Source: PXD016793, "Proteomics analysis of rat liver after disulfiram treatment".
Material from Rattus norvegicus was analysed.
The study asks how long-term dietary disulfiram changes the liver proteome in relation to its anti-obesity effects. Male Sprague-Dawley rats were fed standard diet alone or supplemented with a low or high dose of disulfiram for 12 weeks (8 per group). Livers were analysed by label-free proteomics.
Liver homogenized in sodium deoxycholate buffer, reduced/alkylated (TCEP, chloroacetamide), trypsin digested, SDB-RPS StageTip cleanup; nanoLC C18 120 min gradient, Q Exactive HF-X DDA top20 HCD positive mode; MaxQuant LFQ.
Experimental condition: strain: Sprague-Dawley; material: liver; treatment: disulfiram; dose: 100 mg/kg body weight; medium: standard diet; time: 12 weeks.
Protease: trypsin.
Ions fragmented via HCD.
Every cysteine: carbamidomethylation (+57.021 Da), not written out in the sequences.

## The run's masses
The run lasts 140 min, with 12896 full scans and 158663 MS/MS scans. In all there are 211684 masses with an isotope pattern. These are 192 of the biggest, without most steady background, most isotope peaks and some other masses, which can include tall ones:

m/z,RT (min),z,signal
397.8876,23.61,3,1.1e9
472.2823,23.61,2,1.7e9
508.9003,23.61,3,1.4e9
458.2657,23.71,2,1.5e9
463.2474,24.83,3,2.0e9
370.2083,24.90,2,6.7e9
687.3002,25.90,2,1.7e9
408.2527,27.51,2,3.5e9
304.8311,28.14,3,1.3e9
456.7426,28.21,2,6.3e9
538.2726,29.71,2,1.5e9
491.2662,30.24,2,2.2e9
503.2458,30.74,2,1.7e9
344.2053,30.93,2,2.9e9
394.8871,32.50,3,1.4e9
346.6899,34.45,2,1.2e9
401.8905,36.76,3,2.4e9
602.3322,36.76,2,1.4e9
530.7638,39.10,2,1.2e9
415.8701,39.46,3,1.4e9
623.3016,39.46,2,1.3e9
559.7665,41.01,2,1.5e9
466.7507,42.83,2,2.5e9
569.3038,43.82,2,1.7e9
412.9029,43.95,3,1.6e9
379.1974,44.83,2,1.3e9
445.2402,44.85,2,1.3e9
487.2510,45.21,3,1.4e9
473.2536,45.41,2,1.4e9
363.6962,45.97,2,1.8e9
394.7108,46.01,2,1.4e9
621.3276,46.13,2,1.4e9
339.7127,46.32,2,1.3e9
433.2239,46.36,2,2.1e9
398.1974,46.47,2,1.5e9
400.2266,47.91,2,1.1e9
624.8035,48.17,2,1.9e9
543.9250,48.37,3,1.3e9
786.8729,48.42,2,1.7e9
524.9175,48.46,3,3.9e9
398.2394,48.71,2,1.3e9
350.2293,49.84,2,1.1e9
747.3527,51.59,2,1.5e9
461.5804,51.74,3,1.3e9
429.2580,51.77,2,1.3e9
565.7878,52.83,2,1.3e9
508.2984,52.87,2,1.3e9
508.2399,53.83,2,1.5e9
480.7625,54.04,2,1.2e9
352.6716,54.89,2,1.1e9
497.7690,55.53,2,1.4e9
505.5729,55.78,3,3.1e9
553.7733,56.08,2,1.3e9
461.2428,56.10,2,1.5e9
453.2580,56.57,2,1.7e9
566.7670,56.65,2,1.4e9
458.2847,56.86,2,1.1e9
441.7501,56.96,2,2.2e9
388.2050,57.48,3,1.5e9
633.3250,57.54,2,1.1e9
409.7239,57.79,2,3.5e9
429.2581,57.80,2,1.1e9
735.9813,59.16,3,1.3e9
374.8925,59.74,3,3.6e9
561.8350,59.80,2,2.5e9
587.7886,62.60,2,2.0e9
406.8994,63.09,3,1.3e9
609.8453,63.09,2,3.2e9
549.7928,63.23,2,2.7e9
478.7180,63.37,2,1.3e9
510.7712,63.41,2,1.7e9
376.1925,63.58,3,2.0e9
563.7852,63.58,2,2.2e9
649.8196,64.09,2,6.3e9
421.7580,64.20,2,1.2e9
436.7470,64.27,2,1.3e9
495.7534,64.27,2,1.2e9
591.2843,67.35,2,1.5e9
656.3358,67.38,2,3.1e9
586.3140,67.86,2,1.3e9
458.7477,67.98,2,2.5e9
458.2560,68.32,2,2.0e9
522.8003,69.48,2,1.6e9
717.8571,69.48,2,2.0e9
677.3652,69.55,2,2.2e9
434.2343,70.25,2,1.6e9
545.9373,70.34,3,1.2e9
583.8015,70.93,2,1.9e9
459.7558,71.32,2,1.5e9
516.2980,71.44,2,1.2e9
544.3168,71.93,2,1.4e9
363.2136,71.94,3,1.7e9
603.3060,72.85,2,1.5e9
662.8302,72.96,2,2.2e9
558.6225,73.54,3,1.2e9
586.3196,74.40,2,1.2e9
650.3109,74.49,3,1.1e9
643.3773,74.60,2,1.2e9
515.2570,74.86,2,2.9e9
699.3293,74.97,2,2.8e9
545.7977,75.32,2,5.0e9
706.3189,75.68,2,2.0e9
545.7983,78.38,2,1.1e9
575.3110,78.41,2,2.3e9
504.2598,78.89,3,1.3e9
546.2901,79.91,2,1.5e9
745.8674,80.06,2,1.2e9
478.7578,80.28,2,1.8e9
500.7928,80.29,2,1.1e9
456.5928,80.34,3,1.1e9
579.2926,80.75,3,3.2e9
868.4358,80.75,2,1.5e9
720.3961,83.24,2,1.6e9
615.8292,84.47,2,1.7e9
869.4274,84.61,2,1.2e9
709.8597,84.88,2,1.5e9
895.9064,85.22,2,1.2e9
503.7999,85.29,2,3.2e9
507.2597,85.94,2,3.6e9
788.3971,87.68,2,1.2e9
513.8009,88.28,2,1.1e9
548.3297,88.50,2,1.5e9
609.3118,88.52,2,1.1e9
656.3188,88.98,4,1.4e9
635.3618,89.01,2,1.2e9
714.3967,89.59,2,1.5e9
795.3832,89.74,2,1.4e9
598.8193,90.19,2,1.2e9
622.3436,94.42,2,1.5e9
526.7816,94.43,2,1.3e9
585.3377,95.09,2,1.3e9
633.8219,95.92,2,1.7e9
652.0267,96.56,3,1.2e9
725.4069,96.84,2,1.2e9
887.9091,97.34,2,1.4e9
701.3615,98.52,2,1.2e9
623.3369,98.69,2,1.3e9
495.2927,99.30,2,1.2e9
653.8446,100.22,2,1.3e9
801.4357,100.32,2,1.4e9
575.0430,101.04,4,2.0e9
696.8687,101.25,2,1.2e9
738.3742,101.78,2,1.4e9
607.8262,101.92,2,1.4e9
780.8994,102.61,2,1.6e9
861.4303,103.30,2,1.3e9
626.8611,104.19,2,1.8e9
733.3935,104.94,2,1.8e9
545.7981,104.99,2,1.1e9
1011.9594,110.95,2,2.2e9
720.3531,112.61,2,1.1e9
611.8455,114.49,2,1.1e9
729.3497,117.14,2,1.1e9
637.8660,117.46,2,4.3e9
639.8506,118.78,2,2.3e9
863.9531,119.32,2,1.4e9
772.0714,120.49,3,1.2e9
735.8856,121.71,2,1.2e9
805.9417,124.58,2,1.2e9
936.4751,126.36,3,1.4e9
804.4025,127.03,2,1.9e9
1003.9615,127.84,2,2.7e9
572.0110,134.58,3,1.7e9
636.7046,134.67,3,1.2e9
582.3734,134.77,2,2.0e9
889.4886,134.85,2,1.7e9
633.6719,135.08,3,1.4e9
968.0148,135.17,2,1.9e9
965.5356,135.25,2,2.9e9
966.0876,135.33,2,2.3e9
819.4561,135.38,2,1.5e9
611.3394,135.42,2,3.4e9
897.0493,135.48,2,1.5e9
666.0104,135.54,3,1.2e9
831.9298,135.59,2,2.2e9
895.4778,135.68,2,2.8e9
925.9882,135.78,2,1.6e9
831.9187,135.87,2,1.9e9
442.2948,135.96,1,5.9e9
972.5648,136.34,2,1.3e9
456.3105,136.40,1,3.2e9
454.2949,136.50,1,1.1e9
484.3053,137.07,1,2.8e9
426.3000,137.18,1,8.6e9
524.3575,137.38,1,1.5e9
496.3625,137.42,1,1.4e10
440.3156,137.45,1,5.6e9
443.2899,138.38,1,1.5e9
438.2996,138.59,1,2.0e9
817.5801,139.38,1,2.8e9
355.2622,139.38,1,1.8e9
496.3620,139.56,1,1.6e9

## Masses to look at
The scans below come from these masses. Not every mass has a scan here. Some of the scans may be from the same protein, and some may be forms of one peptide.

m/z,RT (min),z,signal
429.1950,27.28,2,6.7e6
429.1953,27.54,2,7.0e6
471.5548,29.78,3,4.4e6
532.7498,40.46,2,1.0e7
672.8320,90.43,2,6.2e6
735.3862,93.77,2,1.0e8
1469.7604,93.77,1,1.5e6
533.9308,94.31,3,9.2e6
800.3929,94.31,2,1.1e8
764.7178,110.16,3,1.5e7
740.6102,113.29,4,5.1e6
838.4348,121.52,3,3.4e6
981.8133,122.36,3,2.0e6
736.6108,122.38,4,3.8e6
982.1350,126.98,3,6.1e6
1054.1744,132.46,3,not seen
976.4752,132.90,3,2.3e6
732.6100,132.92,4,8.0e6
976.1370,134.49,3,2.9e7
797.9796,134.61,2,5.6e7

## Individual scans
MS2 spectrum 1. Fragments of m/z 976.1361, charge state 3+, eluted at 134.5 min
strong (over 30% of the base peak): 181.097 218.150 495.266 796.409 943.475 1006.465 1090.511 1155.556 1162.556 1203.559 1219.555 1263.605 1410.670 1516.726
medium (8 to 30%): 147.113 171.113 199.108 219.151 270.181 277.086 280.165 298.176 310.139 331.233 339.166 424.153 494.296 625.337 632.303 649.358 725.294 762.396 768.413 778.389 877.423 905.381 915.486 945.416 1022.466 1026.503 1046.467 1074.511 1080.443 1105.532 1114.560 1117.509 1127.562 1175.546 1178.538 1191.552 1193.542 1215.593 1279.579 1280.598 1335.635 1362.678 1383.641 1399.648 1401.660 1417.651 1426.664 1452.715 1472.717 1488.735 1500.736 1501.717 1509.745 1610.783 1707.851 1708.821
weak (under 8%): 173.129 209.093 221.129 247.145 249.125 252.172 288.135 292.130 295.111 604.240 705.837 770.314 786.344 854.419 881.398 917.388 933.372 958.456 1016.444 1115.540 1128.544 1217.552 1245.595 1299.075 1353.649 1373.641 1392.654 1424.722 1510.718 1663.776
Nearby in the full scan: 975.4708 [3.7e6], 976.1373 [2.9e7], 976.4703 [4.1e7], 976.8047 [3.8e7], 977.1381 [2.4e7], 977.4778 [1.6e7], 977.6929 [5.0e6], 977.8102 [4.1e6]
Putative IDs:
1) [-17.0265]-QVQRPGFFM[+15.9949]EPTVFTGVEDHMYLAK (prob. 99%)
Protein: 10-formyltetrahydrofolate dehydrogenase (Aldh1l2, A0A8I5ZRH3)
Ions assigned: 147.113 y1; 171.113 internal PT-28; 181.097 internal PT-18; 199.108 internal PT; 218.150 y2; 219.151 internal VF-28; 221.129 internal FT-28; 247.145 internal VF; 249.125 internal FT; 277.086 internal M[+15.9949]E; 280.165 internal PTV-18; 295.111 internal FM[+15.9949]; 298.176 internal PTV; 331.233 y3; 339.166 b3; 424.153 internal FM[+15.9949]E; 494.296 y4; 495.266 b4; 625.337 y5; 632.303 y11^2; 705.837 y12^2; 725.294 internal PGFFM[+15.9949]E; 762.396 y6; 768.413 a7; 796.409 b7; 854.419 y15^2; 877.423 y7; 915.486 a8; 943.475 b8; 1006.465 y8; 1090.511 b9; 1105.532 y9; 1155.556 b10-64; 1162.556 y10; 1219.555 b10; 1245.595 y11-18; 1263.605 y11; 1353.649 b12-64; 1392.654 y12-18; 1399.648 b12-18; 1410.670 y12; 1417.651 b12; 1488.735 a13; 1509.745 y13; 1516.726 b13; 1610.783 y14; 1707.851 y15

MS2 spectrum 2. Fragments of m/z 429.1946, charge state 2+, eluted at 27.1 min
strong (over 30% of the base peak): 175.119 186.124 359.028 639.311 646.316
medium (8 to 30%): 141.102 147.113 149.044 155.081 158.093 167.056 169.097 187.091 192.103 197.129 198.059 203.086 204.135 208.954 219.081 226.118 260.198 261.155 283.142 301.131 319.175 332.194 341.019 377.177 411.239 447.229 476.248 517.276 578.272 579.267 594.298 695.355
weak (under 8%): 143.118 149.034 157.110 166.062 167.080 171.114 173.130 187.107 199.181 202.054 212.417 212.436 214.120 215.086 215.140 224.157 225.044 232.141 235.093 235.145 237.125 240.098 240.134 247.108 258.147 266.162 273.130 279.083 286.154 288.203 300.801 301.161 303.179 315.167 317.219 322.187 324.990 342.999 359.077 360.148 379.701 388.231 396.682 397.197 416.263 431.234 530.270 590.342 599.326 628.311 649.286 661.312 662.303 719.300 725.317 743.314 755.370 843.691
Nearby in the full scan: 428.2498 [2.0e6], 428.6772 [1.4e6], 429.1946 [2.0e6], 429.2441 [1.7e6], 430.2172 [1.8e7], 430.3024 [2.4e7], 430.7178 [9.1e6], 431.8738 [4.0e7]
Putative IDs:
1) AM[+15.9949]YVSDR (prob. 90%)
Protein: 10-formyltetrahydrofolate dehydrogenase (Aldh1l2, A0A8I5ZRH3)
Ions assigned: 155.081 b2-64; 157.110 y1-18; 158.093 y1-17; 175.119 y1; 219.081 b2; 360.148 y3-17; 377.177 y3; 397.197 precursor-64^2; 476.248 y4; 639.311 y5

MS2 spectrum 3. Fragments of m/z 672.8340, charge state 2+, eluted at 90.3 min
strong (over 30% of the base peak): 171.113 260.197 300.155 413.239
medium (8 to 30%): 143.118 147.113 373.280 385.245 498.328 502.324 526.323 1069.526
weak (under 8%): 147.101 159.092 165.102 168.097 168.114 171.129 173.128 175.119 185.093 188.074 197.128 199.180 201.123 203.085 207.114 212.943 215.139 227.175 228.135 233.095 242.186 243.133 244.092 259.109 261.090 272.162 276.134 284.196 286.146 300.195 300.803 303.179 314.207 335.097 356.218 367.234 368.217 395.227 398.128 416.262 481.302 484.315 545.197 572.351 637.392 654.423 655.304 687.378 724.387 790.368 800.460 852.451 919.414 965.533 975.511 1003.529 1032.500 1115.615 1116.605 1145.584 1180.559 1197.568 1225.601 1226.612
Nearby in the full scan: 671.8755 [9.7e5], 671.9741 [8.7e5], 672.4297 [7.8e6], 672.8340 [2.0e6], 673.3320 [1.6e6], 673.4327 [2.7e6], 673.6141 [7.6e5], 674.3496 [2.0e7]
Putative IDs:
1) FQN[-17.0265]GDIDGVLQR (prob. 35%)
Protein: 10-formyltetrahydrofolate dehydrogenase (Aldh1l2, A0A8I5ZRH3), if the peptide is right
Ions assigned: 175.119 y1; 259.109 b2-17; 276.134 b2; 286.146 y2-17; 303.179 y2; 416.262 y3; 545.197 b5; 572.351 y5; 687.378 y6; 800.460 y7; 1069.526 y10; 1180.559 y11-17

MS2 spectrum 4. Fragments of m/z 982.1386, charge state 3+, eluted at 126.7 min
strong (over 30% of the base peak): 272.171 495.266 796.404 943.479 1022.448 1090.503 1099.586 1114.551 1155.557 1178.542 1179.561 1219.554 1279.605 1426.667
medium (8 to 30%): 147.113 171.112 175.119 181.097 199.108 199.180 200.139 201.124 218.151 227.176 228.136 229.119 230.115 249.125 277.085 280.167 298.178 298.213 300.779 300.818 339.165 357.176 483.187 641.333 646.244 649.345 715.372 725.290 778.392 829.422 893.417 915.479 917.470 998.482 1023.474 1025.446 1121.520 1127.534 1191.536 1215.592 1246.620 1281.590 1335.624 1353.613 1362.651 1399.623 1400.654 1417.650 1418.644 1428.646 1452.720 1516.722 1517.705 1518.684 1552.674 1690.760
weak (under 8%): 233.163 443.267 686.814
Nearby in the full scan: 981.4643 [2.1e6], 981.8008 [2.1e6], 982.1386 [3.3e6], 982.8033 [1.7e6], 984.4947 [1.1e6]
Relative to scan 1, this peptide measures about 18.01 Da heavier. Shared peaks include that scan's y1 and y2. Moved by the same mass: scan 1's b3 to 357.176.
Putative IDs:
1) Q[+0.9840]VQRPGFFMEPTVFTGVEDHM[+15.9949]YLAK (prob. 90%)
Protein: 10-formyltetrahydrofolate dehydrogenase (Aldh1l2, A0A8I5ZRH3)
Ions assigned: 147.113 y1; 200.139 y2-18; 201.124 a2; 218.151 y2; 229.119 b2; 280.167 internal PTV-18; 298.178 internal PTV; 339.165 b3-18; 357.176 b3; 495.266 b4-18; 641.333 y5; 649.345 b6-18; 778.392 y6; 796.404 b7-18; 829.422 y7-64; 893.417 y7; 943.479 b8-18; 1114.551 y10-64; 1121.520 y9; 1178.542 y10; 1215.592 y11-64; 1279.605 y11; 1426.667 y12

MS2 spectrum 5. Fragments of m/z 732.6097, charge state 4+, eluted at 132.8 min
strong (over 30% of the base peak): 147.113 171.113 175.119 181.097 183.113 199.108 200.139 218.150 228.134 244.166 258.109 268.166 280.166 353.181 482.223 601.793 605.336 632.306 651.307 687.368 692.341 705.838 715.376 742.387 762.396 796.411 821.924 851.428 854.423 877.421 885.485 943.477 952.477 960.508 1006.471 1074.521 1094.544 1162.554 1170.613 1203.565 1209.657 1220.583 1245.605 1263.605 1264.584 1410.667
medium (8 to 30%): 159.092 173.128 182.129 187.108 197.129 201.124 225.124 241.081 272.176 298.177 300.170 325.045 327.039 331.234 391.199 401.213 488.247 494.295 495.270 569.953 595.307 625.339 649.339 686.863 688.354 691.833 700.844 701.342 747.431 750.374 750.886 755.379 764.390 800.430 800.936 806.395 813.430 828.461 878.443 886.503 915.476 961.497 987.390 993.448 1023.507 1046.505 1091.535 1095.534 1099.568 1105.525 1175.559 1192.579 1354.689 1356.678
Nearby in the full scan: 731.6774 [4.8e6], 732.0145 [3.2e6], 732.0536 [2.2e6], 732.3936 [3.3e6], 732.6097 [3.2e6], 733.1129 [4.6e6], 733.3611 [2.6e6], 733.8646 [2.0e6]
Compared with scan 1, the neutral mass is about 1.02 Da heavier. The peaks in common include that scan's y8, y9, y10, y11, y11^2, y12, y12^2 and y15^2. Moved by the same mass: scan 1's b9 to 1091.535, b10 to 1220.583.
Putative IDs:
1) QVQRPGFFMEPTVFTGVEDHMYLAK (prob. 99%)
Protein: 10-formyltetrahydrofolate dehydrogenase (Aldh1l2, A0A8I5ZRH3)
Ions assigned: 147.113 y1; 171.113 internal PT-28; 181.097 internal PT-18; 199.108 internal PT; 200.139 a2; 201.124 y2-17; 218.150 y2; 228.134 b2; 280.166 internal PTV-18; 298.177 internal PTV; 331.234 y3; 494.295 y4; 495.270 b4-17; 569.953 y15^3; 601.793 b10-18^2; 625.339 y5; 632.306 y11^2; 649.339 b6-17; 700.844 b12-18^2; 701.342 b12-17^2; 705.838 y12^2; 750.374 b13-18^2; 755.379 y13^2; 762.396 y6; 796.411 b7-17; 813.430 b7; 854.423 y15^2; 877.421 y7; 943.477 b8-17; 952.477 b17-18^2; 960.508 b8; 961.497 b17^2; 1006.471 y8; 1074.521 b9-17; 1091.535 b9; 1105.525 y9; 1162.554 y10; 1203.565 b10-17; 1220.583 b10; 1245.605 y11-18; 1263.605 y11; 1410.667 y12
Further peaks fit a co-eluting peptide: KGTELWLGVDALGLNIYEHDDKLTPK/4 at m/z 732.14, with 244.166 y2; 715.376 b6; 828.461 b7; 885.485 b8; 1170.613 b11

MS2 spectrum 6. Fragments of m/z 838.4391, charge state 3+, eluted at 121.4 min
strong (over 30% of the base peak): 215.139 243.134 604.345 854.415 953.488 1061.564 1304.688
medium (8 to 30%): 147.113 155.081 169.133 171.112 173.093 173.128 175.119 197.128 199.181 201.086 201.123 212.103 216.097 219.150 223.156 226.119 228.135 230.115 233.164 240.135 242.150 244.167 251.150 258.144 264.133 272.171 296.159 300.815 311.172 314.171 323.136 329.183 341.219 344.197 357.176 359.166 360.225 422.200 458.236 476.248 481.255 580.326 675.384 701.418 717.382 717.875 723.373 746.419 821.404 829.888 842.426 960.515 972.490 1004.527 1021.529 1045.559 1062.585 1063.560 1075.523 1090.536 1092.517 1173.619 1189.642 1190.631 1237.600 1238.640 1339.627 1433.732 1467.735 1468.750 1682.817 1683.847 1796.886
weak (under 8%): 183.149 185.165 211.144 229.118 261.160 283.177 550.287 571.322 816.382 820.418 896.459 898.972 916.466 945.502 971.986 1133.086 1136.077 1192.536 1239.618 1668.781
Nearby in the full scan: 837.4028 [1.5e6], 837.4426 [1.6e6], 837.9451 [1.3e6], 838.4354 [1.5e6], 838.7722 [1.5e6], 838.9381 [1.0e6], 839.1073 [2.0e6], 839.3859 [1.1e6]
Putative IDs:
1) LEAGTVFINTYN[+0.9840]KTDVAAPFGGVK (prob. 98%)
Protein: 10-formyltetrahydrofolate dehydrogenase (Aldh1l2, A0A8I5ZRH3)
Ions assigned: 147.113 y1; 212.103 internal AGT-18; 215.139 a2; 230.115 internal AGT; 240.135 internal AAP; 242.150 internal VAA; 243.134 b2; 258.144 internal GTV; 296.159 b3-18; 311.172 internal INT-18; 314.171 b3; 329.183 internal INT; 357.176 internal DVAA; 360.225 y4; 458.236 internal PFGGV; 476.248 internal FINT; 604.345 y6; 675.384 y7; 717.875 b13-18^2; 746.419 y8; 945.502 b9; 960.515 y10; 971.986 y18^2; 1021.529 y19^2; 1061.564 y11; 1063.560 y20-17^2; 1136.077 y22^2; 1189.642 y12; 1304.688 y13; 1467.735 y14; 1468.750 y14 iso1; 1668.781 b15; 1682.817 y16

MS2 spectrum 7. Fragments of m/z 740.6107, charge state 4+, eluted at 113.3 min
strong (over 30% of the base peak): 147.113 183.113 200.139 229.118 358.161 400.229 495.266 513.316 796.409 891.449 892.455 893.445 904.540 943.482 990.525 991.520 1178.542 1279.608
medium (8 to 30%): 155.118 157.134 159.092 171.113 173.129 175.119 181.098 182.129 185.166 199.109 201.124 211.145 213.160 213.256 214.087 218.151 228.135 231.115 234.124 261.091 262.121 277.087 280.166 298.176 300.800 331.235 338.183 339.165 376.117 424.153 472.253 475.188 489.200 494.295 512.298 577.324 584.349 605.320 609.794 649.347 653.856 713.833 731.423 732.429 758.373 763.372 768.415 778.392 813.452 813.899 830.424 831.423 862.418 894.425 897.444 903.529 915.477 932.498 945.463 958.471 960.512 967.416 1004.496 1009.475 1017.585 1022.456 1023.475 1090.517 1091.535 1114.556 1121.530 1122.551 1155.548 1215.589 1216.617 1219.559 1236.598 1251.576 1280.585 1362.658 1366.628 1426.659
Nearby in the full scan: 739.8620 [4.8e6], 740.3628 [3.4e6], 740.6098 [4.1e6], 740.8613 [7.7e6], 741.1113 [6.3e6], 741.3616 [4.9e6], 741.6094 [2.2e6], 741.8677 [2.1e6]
Relative to scan 4, this peptide measures about 15.02 Da heavier. Recurring here: scan 4's y1, y2, y6, y9, y10, y11 and y12.
Putative IDs:
1) QVQRPGFFM[+15.9949]EPTVFTGVEDHM[+15.9949]YLAK (prob. 99%)
Protein: 10-formyltetrahydrofolate dehydrogenase (Aldh1l2, A0A8I5ZRH3)
Ions assigned: 147.113 y1; 200.139 a2; 201.124 y2-17; 218.151 y2; 228.135 b2; 280.166 internal PTV-18; 298.176 internal PTV; 331.235 y3; 338.183 b3-18; 339.165 b3-17; 424.153 internal FM[+15.9949]E; 475.188 internal M[+15.9949]EPT; 494.295 y4; 495.266 b4-17; 512.298 b4; 609.794 b10-18^2; 649.347 b6-17; 713.833 y12^2; 758.373 b13-18^2; 763.372 y13^2; 778.392 y6; 796.409 b7-17; 813.452 b7; 813.899 y14^2; 830.424 y15-64^2; 862.418 y15^2; 891.449 b15^2; 943.482 b8-17; 960.512 b8; 1022.456 y8; 1090.517 b9-17; 1091.535 b19^2; 1114.556 y10-64; 1121.530 y9; 1178.542 y10; 1219.559 b10-17; 1236.598 b10; 1279.608 y11; 1362.658 b23-18^2; 1366.628 y23^2; 1426.659 y12

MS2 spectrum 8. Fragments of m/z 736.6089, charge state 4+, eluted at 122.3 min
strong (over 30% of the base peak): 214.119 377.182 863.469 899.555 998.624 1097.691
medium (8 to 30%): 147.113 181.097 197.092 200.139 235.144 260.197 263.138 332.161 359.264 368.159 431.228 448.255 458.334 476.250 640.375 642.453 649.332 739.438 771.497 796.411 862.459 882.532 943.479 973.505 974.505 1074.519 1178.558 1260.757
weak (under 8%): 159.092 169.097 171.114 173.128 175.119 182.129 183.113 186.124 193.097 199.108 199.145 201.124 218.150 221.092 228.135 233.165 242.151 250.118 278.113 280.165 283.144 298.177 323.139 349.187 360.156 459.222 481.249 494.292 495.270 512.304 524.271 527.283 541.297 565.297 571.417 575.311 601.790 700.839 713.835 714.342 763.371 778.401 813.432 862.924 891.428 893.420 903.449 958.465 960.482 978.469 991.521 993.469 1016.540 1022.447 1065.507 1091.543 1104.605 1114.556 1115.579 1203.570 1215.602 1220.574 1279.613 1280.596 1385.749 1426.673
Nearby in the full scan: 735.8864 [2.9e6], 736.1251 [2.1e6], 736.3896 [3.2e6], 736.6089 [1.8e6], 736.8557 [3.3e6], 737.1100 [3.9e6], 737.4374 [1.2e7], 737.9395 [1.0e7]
Compared with scan 7, this peptide measures about 16.01 Da lighter. Shared peaks include that scan's y4, y6, y8, y10, y11, y12, y12^2 and y13^2. Shifted by that mass: that scan's b10 to 1220.574.
Putative IDs:
1) QVQRPGFFMEPTVFTGVEDHM[+15.9949]YLAK (prob. 99%)
Protein: 10-formyltetrahydrofolate dehydrogenase (Aldh1l2, A0A8I5ZRH3)
Ions assigned: 147.113 y1; 200.139 a2; 201.124 y2-17; 218.150 y2; 228.135 b2; 494.292 y4; 495.270 b4-17; 512.304 b4; 601.790 b10-18^2; 649.332 b6-17; 700.839 b12-18^2; 713.835 y12^2; 714.342 y12^2 iso1; 763.371 y13^2; 778.401 y6; 796.411 b7-17; 813.432 b7; 893.420 y7; 903.449 b16-17^2; 943.479 b8-17; 958.465 y8-64; 1022.447 y8; 1074.519 b9-17; 1091.543 b9; 1114.556 y10-64; 1178.558 y10; 1203.570 b10-17; 1215.602 y11-64; 1220.574 b10; 1279.613 y11; 1426.673 y12
Further peaks fit a co-eluting peptide: VNYVVQEAIVVIK/2 at m/z 737.44, with 214.119 b2; 260.197 y2; 359.264 y3; 377.182 b3; 458.334 y4; 476.250 b4; 571.417 y5; 642.453 y6; 771.497 y7; 899.555 y8; 998.624 y9; 1016.540 b9; 1097.691 y10; 1260.757 y11

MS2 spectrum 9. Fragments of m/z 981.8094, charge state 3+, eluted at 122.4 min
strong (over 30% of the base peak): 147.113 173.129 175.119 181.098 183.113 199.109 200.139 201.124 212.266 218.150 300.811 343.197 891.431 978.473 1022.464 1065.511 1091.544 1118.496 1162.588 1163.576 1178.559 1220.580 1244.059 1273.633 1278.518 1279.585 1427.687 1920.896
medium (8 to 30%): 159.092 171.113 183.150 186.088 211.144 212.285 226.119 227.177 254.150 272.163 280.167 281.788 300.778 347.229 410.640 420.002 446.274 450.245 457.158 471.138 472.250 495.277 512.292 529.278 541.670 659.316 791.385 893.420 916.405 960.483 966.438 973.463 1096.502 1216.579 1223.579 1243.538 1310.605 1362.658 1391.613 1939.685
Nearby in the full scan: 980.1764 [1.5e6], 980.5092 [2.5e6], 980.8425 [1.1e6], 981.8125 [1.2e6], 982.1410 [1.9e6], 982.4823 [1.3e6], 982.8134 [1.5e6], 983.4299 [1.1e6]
The same neutral mass as scan 8, in a different charge state and at about the same time. Recurring here: scan 8's b9, b10, y1, y2, y7, y8, y10 and y11.
Putative IDs:
1) QVQRPGFFMEPTVFTGVEDHM[+15.9949]YLAK (prob. 90%)
Protein: 10-formyltetrahydrofolate dehydrogenase (Aldh1l2, A0A8I5ZRH3)
Ions assigned: 147.113 y1; 200.139 a2; 201.124 y2-17; 218.150 y2; 472.250 b8-17^2; 512.292 b4; 659.316 b11^2; 893.420 y7; 960.483 precursor-64^3; 1022.464 y8; 1091.544 b9; 1178.559 y10; 1216.579 y21^2; 1220.580 b10; 1279.585 y11

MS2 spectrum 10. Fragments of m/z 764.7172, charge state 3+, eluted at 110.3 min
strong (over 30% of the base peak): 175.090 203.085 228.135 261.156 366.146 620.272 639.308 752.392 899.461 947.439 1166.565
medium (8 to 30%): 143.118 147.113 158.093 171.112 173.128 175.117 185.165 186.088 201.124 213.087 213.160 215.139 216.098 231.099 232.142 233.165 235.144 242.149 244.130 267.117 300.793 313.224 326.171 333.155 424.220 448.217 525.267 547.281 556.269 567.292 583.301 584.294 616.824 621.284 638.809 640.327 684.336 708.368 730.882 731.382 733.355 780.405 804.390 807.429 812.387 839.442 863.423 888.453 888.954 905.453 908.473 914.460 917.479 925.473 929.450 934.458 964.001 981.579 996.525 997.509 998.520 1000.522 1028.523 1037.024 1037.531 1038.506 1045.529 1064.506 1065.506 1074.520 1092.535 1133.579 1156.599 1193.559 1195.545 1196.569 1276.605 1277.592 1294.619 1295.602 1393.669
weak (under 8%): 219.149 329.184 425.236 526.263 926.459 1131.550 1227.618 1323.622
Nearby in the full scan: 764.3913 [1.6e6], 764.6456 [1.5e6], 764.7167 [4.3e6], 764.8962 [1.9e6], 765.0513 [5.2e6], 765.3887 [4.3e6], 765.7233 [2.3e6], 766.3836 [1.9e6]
Putative IDs:
1) AMYVSDRLEAGTVFINTYNK (prob. 99%)
Protein: 10-formyltetrahydrofolate dehydrogenase (Aldh1l2, A0A8I5ZRH3)
Ions assigned: 147.113 y1; 175.090 a2; 203.085 b2; 244.130 y2-17; 261.156 y2; 329.184 internal INT; 366.146 b3; 424.220 y3; 525.267 y4; 638.809 b12-18^2; 639.308 y5; 752.392 y6; 899.461 y7; 905.453 y16-18^2; 914.460 y16^2; 926.459 b17-17^2; 964.001 y17^2; 998.520 y8; 1037.024 y18-17^2; 1045.529 y18^2; 1064.506 b19-18^2; 1065.506 b9; 1156.599 y10; 1193.559 b11; 1227.618 y11; 1276.605 b12-18; 1277.592 b12-17; 1294.619 b12; 1393.669 b13
Further peaks fit a co-eluting peptide: LQVEHTVTEEITDVDLVHAQIHVSEGR/4 at m/z 764.39, with 175.117 y1; 232.142 y2; 242.149 b2; 448.217 y4; 547.281 y5; 684.336 y6; 708.368 b6; 807.429 b7; 996.525 y9; 1037.531 b9; 1133.579 y10; 1166.565 b10

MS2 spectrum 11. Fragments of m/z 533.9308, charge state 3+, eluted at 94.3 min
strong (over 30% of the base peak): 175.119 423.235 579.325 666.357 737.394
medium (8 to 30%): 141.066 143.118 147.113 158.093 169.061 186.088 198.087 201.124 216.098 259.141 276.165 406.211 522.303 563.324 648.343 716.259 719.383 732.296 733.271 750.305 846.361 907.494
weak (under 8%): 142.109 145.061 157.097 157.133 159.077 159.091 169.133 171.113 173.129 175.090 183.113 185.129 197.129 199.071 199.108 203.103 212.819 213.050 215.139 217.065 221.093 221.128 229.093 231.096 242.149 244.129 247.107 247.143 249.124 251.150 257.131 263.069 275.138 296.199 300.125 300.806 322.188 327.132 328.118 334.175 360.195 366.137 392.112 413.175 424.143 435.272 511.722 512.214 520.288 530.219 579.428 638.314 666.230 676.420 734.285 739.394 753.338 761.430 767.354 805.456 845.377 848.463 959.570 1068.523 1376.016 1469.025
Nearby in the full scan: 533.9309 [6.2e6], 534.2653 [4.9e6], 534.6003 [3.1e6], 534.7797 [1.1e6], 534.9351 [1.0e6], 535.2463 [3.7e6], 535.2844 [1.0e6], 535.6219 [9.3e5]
Putative IDs:
1) ANNTEYGLASGVFTR (prob. 99%)
Protein: 10-formyltetrahydrofolate dehydrogenase (Aldh1l2, A0A8I5ZRH3)
Ions assigned: 141.066 internal AS-18; 143.118 internal GL-28; 145.061 internal SG; 157.097 internal GV; 157.133 internal LA-28; 158.093 a2; 159.077 internal AS; 169.061 b2-17; 171.113 internal GL; 175.119 y1; 185.129 internal LA; 186.088 b2; 198.087 internal NT-18; 203.103 internal TE-28; 216.098 internal NT; 221.093 internal YG; 221.128 internal FT-28; 229.093 internal NN; 231.096 internal TE; 242.149 internal GLA; 244.129 internal SGV; 247.143 internal VF; 249.124 internal FT; 259.141 y2-17; 276.165 y2; 334.175 internal YGL; 360.195 y7-18^2; 406.211 y3-17; 423.235 y3; 512.214 b5-18; 522.303 y4; 530.219 b5; 579.325 y5; 648.343 y6-18; 666.357 y6; 719.383 y7-18; 732.296 b7-18; 737.394 y7; 750.305 b7; 845.377 b8-18; 846.361 b8-17; 907.494 y9

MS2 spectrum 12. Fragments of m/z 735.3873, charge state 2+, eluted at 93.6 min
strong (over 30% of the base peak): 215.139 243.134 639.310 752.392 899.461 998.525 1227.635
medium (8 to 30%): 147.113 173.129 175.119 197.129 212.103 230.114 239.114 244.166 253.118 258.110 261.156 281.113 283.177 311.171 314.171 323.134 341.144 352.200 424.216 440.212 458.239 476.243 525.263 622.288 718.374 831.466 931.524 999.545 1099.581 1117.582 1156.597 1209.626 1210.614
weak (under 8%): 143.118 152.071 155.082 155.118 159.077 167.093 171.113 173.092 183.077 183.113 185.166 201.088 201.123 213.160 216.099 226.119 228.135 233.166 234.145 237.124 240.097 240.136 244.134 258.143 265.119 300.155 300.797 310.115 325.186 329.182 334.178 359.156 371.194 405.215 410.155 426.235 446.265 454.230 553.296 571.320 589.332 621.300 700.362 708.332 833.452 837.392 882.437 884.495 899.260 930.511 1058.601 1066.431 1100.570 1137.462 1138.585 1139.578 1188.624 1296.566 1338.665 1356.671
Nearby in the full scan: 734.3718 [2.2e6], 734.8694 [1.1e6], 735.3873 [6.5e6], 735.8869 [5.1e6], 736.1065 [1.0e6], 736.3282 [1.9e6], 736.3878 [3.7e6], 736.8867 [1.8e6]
Relative to scan 10, the neutral mass is about 822.37 Da lighter. Recurring here: scan 10's y3, y4, y5, y6, y7, y8, y10 and y11. Moved by the same mass: that scan's b9 to 243.134 (b2 here), b11 to 371.194 (b4 here).
Putative IDs:
1) LEAGTVFINTYNK (prob. 99%)
Protein: 10-formyltetrahydrofolate dehydrogenase (Aldh1l2, A0A8I5ZRH3)
Ions assigned: 147.113 y1; 159.077 internal GT; 173.092 internal EA-28; 173.129 internal TV-28; 183.077 internal EA-18; 183.113 internal TV-18; 201.088 internal EA; 201.123 internal TV; 212.103 internal AGT-18; 215.139 a2; 216.099 internal NT; 228.135 internal IN; 230.114 internal AGT; 237.124 internal TY-28; 240.097 internal EAG-18; 240.136 internal GTV-18; 243.134 b2; 244.134 y2-17; 258.110 internal EAG; 258.143 internal GTV; 261.156 y2; 265.119 internal TY; 311.171 internal INT-18; 314.171 b3; 329.182 internal INT; 359.156 internal EAGT; 371.194 b4; 405.215 internal GTVF; 424.216 y3; 454.230 b5-18; 525.263 y4; 553.296 b6-18; 621.300 y5-18; 622.288 y5-17; 639.310 y5; 700.362 b7-18; 718.374 b7; 752.392 y6; 831.466 b8; 882.437 y7-17; 899.461 y7; 998.525 y8; 1099.581 y9; 1138.585 y10-18; 1139.578 y10-17; 1156.597 y10; 1209.626 b11; 1210.614 y11-17; 1227.635 y11; 1338.665 y12-18; 1356.671 y12

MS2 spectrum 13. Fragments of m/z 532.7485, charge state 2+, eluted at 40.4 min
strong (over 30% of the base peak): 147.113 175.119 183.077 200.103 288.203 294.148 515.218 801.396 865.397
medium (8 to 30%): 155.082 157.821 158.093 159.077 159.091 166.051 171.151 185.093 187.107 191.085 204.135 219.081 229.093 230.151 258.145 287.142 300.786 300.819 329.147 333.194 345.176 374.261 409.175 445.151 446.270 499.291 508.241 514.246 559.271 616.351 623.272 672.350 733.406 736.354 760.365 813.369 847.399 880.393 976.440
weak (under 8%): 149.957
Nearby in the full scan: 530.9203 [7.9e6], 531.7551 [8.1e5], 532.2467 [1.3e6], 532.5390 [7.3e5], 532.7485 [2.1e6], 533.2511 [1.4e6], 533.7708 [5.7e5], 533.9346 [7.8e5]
Putative IDs:
1) AQELDVDM[+15.9949]K (prob. 99%)
Protein: NADH dehydrogenase [ubiquinone] iron-sulfur protein 8, mitochondrial (Ndufs8, A0A8I6AL00)
Ions assigned: 147.113 y1; 183.077 b2-17; 200.103 b2; 230.151 y2-64; 294.148 y2; 329.147 b3; 345.176 y3-64; 409.175 y3; 508.241 y4; 559.271 y5-64; 623.272 y5; 736.354 y6; 801.396 y7-64; 865.397 y7

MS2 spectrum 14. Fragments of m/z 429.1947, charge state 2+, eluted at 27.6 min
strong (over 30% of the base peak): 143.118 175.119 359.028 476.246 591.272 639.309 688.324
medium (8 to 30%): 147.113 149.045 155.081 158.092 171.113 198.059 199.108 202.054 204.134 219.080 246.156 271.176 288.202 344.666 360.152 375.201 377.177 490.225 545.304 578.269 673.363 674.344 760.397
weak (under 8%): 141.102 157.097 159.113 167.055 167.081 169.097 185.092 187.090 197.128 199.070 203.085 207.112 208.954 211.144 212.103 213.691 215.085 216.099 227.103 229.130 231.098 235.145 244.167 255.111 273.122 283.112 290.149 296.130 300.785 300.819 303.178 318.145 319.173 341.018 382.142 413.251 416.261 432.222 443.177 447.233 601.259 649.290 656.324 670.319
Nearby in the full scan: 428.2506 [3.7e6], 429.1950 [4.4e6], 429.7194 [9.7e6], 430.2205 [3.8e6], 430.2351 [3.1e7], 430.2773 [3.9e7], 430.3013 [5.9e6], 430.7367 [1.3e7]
The same precursor as scan 2. Recurring here: that scan's b2, y1, y3, y4 and y5.
Putative IDs:
1) AM[+15.9949]YVSDR (prob. 99%)
Protein: 10-formyltetrahydrofolate dehydrogenase (Aldh1l2, A0A8I5ZRH3)
Ions assigned: 155.081 b2-64; 158.092 y1-17; 175.119 y1; 219.080 b2; 273.122 y2-17; 290.149 y2; 318.145 b3-64; 360.152 y3-17; 377.177 y3; 382.142 b3; 476.246 y4; 639.309 y5

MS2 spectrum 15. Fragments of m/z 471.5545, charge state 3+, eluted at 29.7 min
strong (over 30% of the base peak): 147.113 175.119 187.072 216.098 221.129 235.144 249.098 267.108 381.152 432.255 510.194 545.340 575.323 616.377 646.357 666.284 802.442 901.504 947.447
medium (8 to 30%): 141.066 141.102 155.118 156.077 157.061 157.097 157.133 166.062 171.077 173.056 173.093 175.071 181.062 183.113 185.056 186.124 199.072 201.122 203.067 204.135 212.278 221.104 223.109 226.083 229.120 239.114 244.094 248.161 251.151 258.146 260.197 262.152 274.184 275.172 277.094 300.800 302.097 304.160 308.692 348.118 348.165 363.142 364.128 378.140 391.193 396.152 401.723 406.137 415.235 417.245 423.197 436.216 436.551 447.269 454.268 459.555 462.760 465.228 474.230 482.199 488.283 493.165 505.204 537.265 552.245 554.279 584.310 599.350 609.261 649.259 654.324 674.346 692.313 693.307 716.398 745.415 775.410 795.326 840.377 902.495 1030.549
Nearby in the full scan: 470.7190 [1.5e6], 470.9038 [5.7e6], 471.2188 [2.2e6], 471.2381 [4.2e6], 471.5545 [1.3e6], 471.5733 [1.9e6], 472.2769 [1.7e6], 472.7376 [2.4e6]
Putative IDs: no peptide assigned
Seems to contain ions of: NEHEVGEAIREK/3 at m/z 470.90, with 147.113 y1; 244.094 b2; 381.152 b3; 432.255 y3; 510.194 b4; 545.340 y4; 609.261 b5; 616.377 y5; 666.284 b6; 745.415 y6; 795.326 b7; 802.442 y7; 901.504 y8; 1030.549 y9

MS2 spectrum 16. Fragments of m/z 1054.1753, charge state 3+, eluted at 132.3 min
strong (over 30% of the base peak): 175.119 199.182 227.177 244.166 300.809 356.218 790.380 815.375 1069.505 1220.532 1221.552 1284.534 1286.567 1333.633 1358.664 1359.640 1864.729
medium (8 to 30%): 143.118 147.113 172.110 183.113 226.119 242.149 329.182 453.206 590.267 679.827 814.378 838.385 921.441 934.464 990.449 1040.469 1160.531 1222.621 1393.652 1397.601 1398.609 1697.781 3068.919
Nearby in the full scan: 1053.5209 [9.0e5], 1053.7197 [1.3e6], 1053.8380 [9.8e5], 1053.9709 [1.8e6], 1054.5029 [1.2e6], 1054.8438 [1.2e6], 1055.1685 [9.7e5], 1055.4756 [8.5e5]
Putative IDs:
1) LLEMNLM[+15.9949]HAPQVADAILGNQM[+15.9949]FTHYDR (prob. 50%)
2) LLEM[+15.9949]NLMHAPQVADAILGNQM[+15.9949]FTHYDR (prob. 35%)
Positional isomers that this scan does not fully resolve.
Protein: Clathrin heavy chain 1 (Cltc, P11442)
Ions assigned, taking the likeliest candidate: 175.119 y1; 199.182 a2; 227.177 b2; 356.218 b3; 453.206 y3; 590.267 y4; 790.380 b14^2; 838.385 y6; 1069.505 b9; 1284.534 y10; 1333.633 y11-64; 1397.601 y11; 1398.609 y11 iso1

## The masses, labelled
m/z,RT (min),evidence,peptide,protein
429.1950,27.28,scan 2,AM[+15.9949]YVSDR,Aldh1l2
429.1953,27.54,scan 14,AM[+15.9949]YVSDR,Aldh1l2
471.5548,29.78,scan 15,not assigned,-
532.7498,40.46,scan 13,AQELDVDM[+15.9949]K,Ndufs8
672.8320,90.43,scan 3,FQN[-17.0265]GDIDGVLQR (only a guess),"Aldh1l2, if the peptide is right"
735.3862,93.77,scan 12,LEAGTVFINTYNK,Aldh1l2
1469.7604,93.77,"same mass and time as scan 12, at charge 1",LEAGTVFINTYNK,Aldh1l2
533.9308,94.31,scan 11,ANNTEYGLASGVFTR,Aldh1l2
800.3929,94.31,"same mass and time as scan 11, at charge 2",ANNTEYGLASGVFTR,Aldh1l2
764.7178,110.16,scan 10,AMYVSDRLEAGTVFINTYNK,Aldh1l2
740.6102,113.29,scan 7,QVQRPGFFM[+15.9949]EPTVFTGVEDHM[+15.9949]YLAK,Aldh1l2
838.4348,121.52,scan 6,LEAGTVFINTYN[+0.9840]KTDVAAPFGGVK,Aldh1l2
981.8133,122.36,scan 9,QVQRPGFFMEPTVFTGVEDHM[+15.9949]YLAK,Aldh1l2
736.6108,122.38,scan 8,QVQRPGFFMEPTVFTGVEDHM[+15.9949]YLAK,Aldh1l2
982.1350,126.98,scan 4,Q[+0.9840]VQRPGFFMEPTVFTGVEDHM[+15.9949]YLAK,Aldh1l2
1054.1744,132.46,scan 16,LLEMNLM[+15.9949]HAPQVADAILGNQM[+15.9949]FTHYDR (site uncertain),Cltc
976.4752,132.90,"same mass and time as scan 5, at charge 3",QVQRPGFFMEPTVFTGVEDHMYLAK,Aldh1l2
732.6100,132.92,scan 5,QVQRPGFFMEPTVFTGVEDHMYLAK,Aldh1l2
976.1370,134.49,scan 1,[-17.0265]-QVQRPGFFM[+15.9949]EPTVFTGVEDHMYLAK,Aldh1l2
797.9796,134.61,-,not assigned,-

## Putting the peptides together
- Scans 1, 2, 4, 5, 6, 7, 8, 9, 10, 11, 12 and 14: 6 peptides of 10-formyltetrahydrofolate dehydrogenase (Aldh1l2, A0A8I5ZRH3). These scans cover residues 799-823, 848-862 and 867-897 of its 923 residues. Scan 3 may belong here too.